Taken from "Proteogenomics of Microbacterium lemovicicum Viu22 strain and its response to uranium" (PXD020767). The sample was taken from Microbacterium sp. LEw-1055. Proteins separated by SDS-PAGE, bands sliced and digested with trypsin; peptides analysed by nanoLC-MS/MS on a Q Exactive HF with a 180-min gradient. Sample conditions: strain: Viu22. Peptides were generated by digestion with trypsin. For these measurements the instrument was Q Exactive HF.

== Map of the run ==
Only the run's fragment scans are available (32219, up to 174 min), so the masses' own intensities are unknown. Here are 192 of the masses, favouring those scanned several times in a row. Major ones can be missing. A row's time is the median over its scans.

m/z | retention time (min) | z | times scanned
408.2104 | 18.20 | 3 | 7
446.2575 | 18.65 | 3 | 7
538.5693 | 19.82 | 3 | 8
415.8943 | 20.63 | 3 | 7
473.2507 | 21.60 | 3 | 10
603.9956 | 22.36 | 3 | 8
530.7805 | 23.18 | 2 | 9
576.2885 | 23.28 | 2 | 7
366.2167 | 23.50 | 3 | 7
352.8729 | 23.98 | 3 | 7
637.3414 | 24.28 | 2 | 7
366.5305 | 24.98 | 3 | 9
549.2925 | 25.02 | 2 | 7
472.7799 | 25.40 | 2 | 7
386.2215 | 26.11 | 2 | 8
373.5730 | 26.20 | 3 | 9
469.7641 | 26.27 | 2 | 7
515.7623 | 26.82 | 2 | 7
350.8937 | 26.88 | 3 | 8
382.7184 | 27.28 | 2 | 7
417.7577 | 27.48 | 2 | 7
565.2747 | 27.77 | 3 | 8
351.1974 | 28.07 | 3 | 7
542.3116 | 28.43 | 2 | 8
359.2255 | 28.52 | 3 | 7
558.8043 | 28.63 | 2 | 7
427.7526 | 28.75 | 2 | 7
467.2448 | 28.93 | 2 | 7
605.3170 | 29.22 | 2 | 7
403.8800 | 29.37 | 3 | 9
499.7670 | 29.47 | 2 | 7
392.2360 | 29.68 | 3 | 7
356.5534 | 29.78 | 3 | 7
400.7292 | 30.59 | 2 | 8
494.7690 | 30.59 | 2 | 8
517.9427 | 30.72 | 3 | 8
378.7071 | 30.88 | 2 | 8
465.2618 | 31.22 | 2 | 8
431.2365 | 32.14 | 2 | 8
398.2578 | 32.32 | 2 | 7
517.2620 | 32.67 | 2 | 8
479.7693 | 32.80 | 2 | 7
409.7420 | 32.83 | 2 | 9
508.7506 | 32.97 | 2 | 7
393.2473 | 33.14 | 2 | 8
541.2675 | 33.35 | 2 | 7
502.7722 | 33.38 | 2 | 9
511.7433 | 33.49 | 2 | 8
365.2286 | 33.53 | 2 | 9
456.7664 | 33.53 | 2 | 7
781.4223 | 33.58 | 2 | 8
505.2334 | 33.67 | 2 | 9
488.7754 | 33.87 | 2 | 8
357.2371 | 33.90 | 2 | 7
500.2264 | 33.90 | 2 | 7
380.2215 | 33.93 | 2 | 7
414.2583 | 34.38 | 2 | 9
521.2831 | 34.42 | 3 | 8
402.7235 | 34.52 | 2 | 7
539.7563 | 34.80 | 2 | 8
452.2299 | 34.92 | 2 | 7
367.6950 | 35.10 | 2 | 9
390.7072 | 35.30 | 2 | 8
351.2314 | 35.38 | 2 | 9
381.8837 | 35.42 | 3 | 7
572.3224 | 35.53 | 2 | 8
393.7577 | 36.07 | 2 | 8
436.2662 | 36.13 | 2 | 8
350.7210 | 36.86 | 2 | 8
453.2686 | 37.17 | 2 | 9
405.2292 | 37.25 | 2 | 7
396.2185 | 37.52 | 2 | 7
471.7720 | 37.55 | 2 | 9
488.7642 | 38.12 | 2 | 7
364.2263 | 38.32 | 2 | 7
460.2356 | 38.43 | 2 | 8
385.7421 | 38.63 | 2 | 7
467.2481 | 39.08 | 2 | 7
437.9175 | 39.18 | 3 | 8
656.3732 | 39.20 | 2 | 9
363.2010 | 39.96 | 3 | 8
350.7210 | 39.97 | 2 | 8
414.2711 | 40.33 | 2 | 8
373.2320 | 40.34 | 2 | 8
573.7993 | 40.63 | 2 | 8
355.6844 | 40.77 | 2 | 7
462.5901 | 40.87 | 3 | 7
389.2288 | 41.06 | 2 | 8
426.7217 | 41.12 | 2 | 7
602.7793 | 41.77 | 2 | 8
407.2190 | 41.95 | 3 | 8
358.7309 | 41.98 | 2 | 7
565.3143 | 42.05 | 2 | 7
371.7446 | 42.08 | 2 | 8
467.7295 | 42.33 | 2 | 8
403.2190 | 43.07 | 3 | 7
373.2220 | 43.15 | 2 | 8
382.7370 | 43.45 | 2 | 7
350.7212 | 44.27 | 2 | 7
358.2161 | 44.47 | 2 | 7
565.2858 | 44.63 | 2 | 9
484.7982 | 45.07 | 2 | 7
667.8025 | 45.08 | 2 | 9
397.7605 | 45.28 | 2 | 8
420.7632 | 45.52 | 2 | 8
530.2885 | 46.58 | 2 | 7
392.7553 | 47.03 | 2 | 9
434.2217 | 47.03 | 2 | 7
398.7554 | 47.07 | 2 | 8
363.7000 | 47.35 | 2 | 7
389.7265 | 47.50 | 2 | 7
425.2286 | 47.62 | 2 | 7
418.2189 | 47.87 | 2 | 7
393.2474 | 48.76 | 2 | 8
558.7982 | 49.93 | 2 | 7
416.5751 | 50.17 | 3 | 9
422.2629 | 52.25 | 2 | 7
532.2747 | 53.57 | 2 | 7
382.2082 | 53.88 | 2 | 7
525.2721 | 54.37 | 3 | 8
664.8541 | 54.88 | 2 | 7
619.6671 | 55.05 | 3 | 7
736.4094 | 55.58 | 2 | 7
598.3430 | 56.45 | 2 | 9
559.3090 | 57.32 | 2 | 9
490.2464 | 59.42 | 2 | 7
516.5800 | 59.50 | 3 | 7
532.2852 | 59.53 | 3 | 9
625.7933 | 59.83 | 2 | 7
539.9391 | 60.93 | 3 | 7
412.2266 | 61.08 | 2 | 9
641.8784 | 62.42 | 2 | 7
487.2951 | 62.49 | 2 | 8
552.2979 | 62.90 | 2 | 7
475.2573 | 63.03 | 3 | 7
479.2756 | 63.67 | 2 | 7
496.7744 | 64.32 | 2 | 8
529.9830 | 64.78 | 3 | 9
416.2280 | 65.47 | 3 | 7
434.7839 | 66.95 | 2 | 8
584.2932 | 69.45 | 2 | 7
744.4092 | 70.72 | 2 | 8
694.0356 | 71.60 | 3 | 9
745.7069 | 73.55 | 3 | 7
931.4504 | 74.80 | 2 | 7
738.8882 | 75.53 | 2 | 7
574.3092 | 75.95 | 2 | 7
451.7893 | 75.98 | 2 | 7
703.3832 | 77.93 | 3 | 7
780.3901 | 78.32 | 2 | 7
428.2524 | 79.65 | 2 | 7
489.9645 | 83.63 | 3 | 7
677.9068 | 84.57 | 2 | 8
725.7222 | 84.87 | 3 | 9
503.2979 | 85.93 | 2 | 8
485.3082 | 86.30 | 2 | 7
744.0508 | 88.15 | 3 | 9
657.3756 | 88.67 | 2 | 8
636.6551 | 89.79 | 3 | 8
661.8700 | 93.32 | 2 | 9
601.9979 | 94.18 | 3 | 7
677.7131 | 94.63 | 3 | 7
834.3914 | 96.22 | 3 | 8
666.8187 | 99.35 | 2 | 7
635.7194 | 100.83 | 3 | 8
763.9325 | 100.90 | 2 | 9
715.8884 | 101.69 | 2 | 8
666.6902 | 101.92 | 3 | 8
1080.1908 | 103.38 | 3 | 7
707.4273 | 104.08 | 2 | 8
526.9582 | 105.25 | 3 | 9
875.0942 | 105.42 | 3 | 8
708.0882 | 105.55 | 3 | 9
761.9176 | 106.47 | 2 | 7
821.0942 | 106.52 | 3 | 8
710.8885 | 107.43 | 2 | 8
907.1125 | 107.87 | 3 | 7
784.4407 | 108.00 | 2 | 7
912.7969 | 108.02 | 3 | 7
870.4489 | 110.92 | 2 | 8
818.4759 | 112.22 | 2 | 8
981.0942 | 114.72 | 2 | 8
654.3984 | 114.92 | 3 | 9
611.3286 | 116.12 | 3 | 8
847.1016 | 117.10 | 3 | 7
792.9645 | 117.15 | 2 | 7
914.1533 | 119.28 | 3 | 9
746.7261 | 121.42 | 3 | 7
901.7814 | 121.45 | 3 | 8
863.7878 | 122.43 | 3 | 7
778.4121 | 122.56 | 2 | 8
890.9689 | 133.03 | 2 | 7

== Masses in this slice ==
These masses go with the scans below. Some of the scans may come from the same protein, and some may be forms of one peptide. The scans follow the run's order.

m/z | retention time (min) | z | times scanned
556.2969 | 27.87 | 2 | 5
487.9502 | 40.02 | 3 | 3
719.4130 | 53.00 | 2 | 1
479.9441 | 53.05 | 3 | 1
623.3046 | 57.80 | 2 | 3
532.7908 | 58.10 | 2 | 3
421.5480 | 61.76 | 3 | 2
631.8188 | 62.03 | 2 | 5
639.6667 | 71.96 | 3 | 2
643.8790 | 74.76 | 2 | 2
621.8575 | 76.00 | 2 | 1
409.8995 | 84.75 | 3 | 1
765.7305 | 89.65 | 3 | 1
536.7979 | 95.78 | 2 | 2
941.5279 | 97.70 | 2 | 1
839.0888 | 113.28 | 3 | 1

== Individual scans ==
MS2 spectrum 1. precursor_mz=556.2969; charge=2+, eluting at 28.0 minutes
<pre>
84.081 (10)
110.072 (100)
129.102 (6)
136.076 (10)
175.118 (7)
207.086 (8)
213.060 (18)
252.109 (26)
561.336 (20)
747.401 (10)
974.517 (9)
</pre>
ID: HNIADTTALR (high)
Identified fragments: 110.072 -> immonium H | 175.118 -> y1 | 252.109 -> b2 | 561.336 -> y5 | 747.401 -> y7 | 974.517 -> y9

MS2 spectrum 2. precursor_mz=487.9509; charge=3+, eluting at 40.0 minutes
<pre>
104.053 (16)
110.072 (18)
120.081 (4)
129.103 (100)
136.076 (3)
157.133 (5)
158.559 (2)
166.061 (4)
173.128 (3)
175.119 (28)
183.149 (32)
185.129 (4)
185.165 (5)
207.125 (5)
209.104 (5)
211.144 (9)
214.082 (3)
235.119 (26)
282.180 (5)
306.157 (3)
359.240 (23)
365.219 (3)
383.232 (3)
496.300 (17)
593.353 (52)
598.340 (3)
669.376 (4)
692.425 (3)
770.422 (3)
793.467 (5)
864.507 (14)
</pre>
ID: AGMKPIATVPHALR (high)
Identified fragments: 104.053 -> immonium M | 110.072 -> immonium H | 157.133 -> internal-IA-CO | 175.119 -> y1 | 183.149 -> internal-PI-CO | 185.129 -> internal-IA | 207.125 -> internal-PH-CO | 209.104 -> internal-HA | 211.144 -> internal-PI | 235.119 -> internal-PH | 282.180 -> internal-PIA | 306.157 -> internal-PHA | 359.240 -> y3 | 383.232 -> internal-PIAT | 496.300 -> y4 | 593.353 -> y5 | 598.340 -> b6 | 669.376 -> b7 | 692.425 -> y6 | 770.422 -> b8 | 793.467 -> y7 | 864.507 -> y8

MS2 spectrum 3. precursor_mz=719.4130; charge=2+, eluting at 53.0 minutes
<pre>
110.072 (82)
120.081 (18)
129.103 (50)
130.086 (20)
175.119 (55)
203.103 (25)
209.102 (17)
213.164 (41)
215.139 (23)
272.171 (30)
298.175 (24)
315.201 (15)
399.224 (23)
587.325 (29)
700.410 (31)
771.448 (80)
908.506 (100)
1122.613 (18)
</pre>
ID: TTLTLHAIANVQR (high)
Identified fragments: 110.072 -> immonium H | 175.119 -> y1 | 203.103 -> b2 | 209.102 -> internal-HA | 215.139 -> internal-TL | 298.175 -> b3-H2O | 399.224 -> b4-H2O | 587.325 -> y5 | 700.410 -> y6 | 771.448 -> y7 | 908.506 -> y8

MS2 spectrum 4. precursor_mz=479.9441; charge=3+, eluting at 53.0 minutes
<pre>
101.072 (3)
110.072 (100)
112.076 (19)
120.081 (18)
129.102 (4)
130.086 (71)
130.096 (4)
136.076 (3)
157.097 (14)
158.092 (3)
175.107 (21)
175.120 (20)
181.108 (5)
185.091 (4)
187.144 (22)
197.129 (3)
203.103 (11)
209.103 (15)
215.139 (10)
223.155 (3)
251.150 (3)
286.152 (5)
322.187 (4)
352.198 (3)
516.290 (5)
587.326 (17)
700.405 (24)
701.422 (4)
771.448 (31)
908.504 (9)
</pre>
The same neutral mass as scan 3, at another charge and at about the same time. Recurring here: that scan's b2, y1, y5, y6, y7 and y8.
ID: TTLTLHAIANVQR (high)
Identified fragments: 101.072 -> immonium Q | 110.072 -> immonium H | 158.092 -> y1-NH3 | 175.107 -> a2 | 175.120 -> y1 | 181.108 -> internal-HA-CO | 185.091 -> b2-H2O | 187.144 -> internal-TL-CO | 197.129 -> internal-TL-H2O | 203.103 -> b2 | 209.103 -> internal-HA | 215.139 -> internal-TL | 223.155 -> internal-LH-CO | 251.150 -> internal-LH | 286.152 -> y2-NH3 | 322.187 -> internal-LHA | 352.198 -> internal-TLH | 516.290 -> y4 | 587.326 -> y5 | 700.405 -> y6 | 771.448 -> y7 | 908.504 -> y8

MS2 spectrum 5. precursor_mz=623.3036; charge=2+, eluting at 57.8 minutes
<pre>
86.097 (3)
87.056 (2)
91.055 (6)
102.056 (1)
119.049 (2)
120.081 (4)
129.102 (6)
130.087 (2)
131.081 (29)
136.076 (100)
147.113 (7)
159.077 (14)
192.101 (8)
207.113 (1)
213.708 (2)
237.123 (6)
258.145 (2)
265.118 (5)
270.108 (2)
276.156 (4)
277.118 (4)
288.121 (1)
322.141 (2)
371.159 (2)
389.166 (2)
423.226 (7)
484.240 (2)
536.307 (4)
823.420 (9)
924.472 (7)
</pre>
ID: SAYTGTELFEK (high)
Identified fragments: 86.097 -> immonium L/I | 102.056 -> immonium E | 120.081 -> immonium F | 129.102 -> y1-H2O | 130.087 -> y1-NH3 | 131.081 -> a2 | 136.076 -> immonium Y | 147.113 -> y1 | 159.077 -> b2 | 237.123 -> internal-YT-CO | 258.145 -> y2-H2O | 265.118 -> internal-YT | 270.108 -> internal-GTE-H2O | 276.156 -> y2 | 277.118 -> internal-FE | 288.121 -> internal-GTE | 322.141 -> b3 | 389.166 -> internal-TGTE | 423.226 -> y3 | 536.307 -> y4 | 823.420 -> y7 | 924.472 -> y8

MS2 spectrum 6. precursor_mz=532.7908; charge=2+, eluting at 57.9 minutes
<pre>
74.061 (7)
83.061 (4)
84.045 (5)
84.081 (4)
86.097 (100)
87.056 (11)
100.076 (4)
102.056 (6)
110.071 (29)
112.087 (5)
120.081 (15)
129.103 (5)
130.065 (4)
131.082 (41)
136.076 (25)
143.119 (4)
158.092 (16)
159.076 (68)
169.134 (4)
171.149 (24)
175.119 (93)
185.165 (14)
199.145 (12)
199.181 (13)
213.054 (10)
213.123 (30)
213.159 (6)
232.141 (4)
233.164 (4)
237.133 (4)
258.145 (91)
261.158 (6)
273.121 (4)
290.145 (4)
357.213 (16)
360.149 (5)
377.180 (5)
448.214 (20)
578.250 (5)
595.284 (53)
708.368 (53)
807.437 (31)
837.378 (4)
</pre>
ID: SAVVIFASDR (high)
Identified fragments: 86.097 -> immonium L/I | 112.087 -> immonium R-NH3 | 120.081 -> immonium F | 131.082 -> a2 | 158.092 -> y1-NH3 | 159.076 -> b2 | 171.149 -> internal-VV-CO | 175.119 -> y1 | 185.165 -> internal-VI-CO | 199.145 -> internal-VV | 213.159 -> internal-VI | 233.164 -> internal-IF-CO | 258.145 -> b3 | 261.158 -> internal-IF | 273.121 -> y2-NH3 | 290.145 -> y2 | 357.213 -> b4 | 360.149 -> y3-NH3 | 377.180 -> y3 | 448.214 -> y4 | 595.284 -> y5 | 708.368 -> y6 | 807.437 -> y7

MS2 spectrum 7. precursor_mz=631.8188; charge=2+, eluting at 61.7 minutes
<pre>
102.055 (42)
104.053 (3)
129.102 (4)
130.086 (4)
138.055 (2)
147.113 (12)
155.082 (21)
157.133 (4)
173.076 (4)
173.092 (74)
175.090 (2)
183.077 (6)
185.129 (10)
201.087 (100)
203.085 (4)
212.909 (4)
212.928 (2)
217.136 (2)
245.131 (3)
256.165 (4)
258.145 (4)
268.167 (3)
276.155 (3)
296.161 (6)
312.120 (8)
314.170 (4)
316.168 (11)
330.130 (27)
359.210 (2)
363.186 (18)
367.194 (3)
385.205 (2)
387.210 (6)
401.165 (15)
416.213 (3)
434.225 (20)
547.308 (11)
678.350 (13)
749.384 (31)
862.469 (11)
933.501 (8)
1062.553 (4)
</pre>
ID: AEEAIAMIASEK (high)
Identified fragments: 102.055 -> immonium E | 104.053 -> immonium M | 129.102 -> y1-H2O | 130.086 -> y1-NH3 | 147.113 -> y1 | 157.133 -> internal-AI-CO | 173.092 -> a2 | 175.090 -> internal-AM-CO | 183.077 -> b2-H2O | 185.129 -> internal-AI | 201.087 -> b2 | 203.085 -> internal-AM | 217.136 -> internal-MI-CO | 245.131 -> internal-MI | 256.165 -> internal-AIA | 258.145 -> y2-H2O | 276.155 -> y2 | 296.161 -> internal-EAI-H2O | 312.120 -> b3-H2O | 314.170 -> internal-EAI | 316.168 -> internal-IAM | 330.130 -> b3 | 363.186 -> y3 | 385.205 -> internal-EAIA | 401.165 -> b4 | 416.213 -> y4-H2O | 434.225 -> y4 | 547.308 -> y5 | 678.350 -> y6 | 749.384 -> y7 | 862.469 -> y8 | 933.501 -> y9 | 1062.553 -> y10

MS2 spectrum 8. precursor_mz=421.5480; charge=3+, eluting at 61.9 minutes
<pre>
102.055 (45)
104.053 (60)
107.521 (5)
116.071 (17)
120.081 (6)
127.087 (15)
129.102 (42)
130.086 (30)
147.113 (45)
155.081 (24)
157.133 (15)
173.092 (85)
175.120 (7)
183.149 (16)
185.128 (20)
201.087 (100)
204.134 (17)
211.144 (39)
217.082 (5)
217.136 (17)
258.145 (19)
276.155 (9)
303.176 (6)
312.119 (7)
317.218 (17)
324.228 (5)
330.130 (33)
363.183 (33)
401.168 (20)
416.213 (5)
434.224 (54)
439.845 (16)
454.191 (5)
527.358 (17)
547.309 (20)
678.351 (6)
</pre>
Same neutral mass as scan 7, at another charge and at about the same time. The peaks in common include that scan's b3, b4, y1, y2, y3, y4, y5 and y6.
ID: AEEAIAMIASEK (high)
Identified fragments: 102.055 -> immonium E | 104.053 -> immonium M | 129.102 -> y1-H2O | 130.086 -> y1-NH3 | 147.113 -> y1 | 157.133 -> internal-AI-CO | 173.092 -> a2 | 185.128 -> internal-AI | 201.087 -> b2 | 217.082 -> internal-SE | 258.145 -> y2-H2O | 276.155 -> y2 | 312.119 -> b3-H2O | 330.130 -> b3 | 363.183 -> y3 | 401.168 -> b4 | 416.213 -> y4-H2O | 434.224 -> y4 | 547.309 -> y5 | 678.351 -> y6

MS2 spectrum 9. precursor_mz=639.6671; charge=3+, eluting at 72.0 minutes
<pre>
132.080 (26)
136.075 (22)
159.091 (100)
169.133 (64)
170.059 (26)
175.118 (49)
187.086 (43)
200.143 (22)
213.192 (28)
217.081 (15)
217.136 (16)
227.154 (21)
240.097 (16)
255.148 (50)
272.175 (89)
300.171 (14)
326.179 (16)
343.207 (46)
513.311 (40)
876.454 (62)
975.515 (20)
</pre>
ID: WIEQAGEKVSFEGLPAR (fairly high)
Identified fragments: 159.091 -> immonium W | 175.118 -> y1 | 272.175 -> a2 | 300.171 -> b2 | 326.179 -> y3-NH3 | 343.207 -> y3 | 513.311 -> y5 | 876.454 -> y8 | 975.515 -> y9

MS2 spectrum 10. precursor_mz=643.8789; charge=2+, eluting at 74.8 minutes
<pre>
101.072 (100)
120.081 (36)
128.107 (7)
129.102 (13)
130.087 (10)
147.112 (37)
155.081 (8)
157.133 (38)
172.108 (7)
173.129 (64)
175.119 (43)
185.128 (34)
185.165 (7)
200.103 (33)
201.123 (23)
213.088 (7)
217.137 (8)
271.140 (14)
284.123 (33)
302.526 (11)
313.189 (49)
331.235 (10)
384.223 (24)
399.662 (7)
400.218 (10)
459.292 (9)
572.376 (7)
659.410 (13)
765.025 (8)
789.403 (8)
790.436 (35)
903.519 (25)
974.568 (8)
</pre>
ID: LAQAIMSIQAIK (medium); alternatively LAQALMSIQAIK (very low)
Identified fragments (top candidate): 101.072 -> immonium Q | 129.102 -> y1-H2O | 130.087 -> y1-NH3 | 147.112 -> y1 | 157.133 -> a2 | 172.108 -> internal-AQ-CO | 173.129 -> internal-SI-CO | 185.128 -> b2 | 200.103 -> internal-AQ | 201.123 -> internal-SI | 271.140 -> internal-AQA | 313.189 -> b3 | 331.235 -> y3 | 384.223 -> b4 | 400.218 -> internal-SIQA | 459.292 -> y4 | 572.376 -> y5 | 659.410 -> y6 | 974.568 -> y9

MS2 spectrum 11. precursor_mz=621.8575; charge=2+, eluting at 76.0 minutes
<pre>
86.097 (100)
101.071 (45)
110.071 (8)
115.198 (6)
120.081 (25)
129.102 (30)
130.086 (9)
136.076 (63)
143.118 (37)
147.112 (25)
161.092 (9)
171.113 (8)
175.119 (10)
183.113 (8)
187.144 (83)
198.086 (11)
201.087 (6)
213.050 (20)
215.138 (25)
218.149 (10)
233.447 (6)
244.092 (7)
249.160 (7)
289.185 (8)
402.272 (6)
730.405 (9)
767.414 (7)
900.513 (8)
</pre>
ID: TLQGLAEQLAAK (high)
Identified fragments: 86.097 -> immonium L/I | 101.071 -> immonium Q | 129.102 -> y1-H2O | 130.086 -> y1-NH3 | 143.118 -> internal-GL-CO | 147.112 -> y1 | 171.113 -> internal-GL | 187.144 -> a2 | 201.087 -> internal-AE | 215.138 -> b2 | 218.149 -> y2 | 289.185 -> y3 | 402.272 -> y4 | 730.405 -> y7 | 900.513 -> y9

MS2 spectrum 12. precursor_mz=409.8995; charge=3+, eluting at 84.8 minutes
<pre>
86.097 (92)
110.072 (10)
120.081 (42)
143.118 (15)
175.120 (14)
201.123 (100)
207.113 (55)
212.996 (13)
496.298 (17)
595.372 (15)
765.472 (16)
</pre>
ID: DLSFGIVALHR (fairly high)
Identified fragments: 86.097 -> immonium L/I | 110.072 -> immonium H | 120.081 -> immonium F | 175.120 -> y1 | 201.123 -> a2 | 496.298 -> y4 | 595.372 -> y5 | 765.472 -> y7

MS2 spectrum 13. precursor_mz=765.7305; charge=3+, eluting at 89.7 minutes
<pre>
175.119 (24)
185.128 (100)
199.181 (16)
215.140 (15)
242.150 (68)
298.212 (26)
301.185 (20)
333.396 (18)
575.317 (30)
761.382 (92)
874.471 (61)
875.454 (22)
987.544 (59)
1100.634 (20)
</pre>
ID: ALLQAMNNSDHLLLGEAEISR (fairly high)
Identified fragments: 175.119 -> y1 | 185.128 -> b2 | 242.150 -> internal-LQ | 298.212 -> b3 | 575.317 -> y5 | 761.382 -> y7 | 874.471 -> y8 | 987.544 -> y9 | 1100.634 -> y10

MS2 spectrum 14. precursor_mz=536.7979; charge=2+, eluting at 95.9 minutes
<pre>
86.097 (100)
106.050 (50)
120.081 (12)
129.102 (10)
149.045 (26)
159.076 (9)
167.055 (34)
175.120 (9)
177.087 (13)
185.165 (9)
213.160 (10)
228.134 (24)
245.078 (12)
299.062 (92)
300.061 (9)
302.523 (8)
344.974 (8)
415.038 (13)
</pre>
ID: AGVVLDEVLAS (fairly high)
Identified fragments: 86.097 -> immonium L/I | 106.050 -> y1 | 159.076 -> y2-H2O | 177.087 -> y2 | 185.165 -> internal-VL-CO | 213.160 -> internal-VL | 228.134 -> b3 | 245.078 -> internal-DE

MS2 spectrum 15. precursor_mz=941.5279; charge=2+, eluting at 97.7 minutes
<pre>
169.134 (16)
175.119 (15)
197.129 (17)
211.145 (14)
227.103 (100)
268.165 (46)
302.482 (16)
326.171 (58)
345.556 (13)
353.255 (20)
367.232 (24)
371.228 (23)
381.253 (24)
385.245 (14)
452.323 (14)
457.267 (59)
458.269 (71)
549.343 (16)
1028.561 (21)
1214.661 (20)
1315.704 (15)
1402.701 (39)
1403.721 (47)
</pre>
ID: VPLGISTSVAGSPMSPLLR (fairly high)
Identified fragments: 169.134 -> a2 | 175.119 -> y1 | 197.129 -> b2 | 268.165 -> internal-PLG | 367.232 -> b4 | 371.228 -> internal-LGIS | 381.253 -> internal-PLGI | 549.343 -> b6-H2O | 1028.561 -> y10 | 1214.661 -> y12 | 1315.704 -> y13

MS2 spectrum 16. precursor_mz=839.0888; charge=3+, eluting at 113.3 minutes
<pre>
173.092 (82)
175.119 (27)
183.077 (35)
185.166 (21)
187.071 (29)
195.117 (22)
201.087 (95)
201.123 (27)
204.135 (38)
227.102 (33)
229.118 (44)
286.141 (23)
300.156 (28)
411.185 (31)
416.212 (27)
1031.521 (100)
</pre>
ID: EAIDAVIDLENMGLPFNRTPDGK (low)
Identified fragments: 173.092 -> a2 | 183.077 -> b2-H2O | 187.071 -> internal-DA | 201.087 -> b2 | 201.123 -> internal-ID-CO | 204.135 -> y2 | 229.118 -> internal-ID | 286.141 -> internal-DAV | 300.156 -> internal-AID | 411.185 -> b4-H2O | 416.212 -> y4 | 1031.521 -> y9

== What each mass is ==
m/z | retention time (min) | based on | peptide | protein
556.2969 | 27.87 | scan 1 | HNIADTTALR | -
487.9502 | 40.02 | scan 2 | AGMKPIATVPHALR | aroC
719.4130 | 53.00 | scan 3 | TTLTLHAIANVQR | -
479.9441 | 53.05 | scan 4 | TTLTLHAIANVQR | -
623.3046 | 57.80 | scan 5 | SAYTGTELFEK | -
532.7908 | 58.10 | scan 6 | SAVVIFASDR | -
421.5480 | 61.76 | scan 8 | AEEAIAMIASEK | -
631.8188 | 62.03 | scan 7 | AEEAIAMIASEK | -
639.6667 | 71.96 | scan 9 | WIEQAGEKVSFEGLPAR | -
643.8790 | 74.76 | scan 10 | LAQAIMSIQAIK (I or L uncertain) | aroC
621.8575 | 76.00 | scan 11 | TLQGLAEQLAAK | -
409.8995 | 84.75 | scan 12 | DLSFGIVALHR | -
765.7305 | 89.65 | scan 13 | ALLQAMNNSDHLLLGEAEISR | -
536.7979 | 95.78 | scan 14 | AGVVLDEVLAS | -
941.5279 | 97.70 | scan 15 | VPLGISTSVAGSPMSPLLR | -
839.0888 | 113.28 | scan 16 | EAIDAVIDLENMGLPFNRTPDGK (uncertain) | -

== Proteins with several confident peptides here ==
- Scans 2 and 10: 2 peptides of Chorismate synthase (aroC, A0ACD4BB37, Microbacterium maritypicum). These scans cover residues 247-258 and 311-324 of its 409 residues.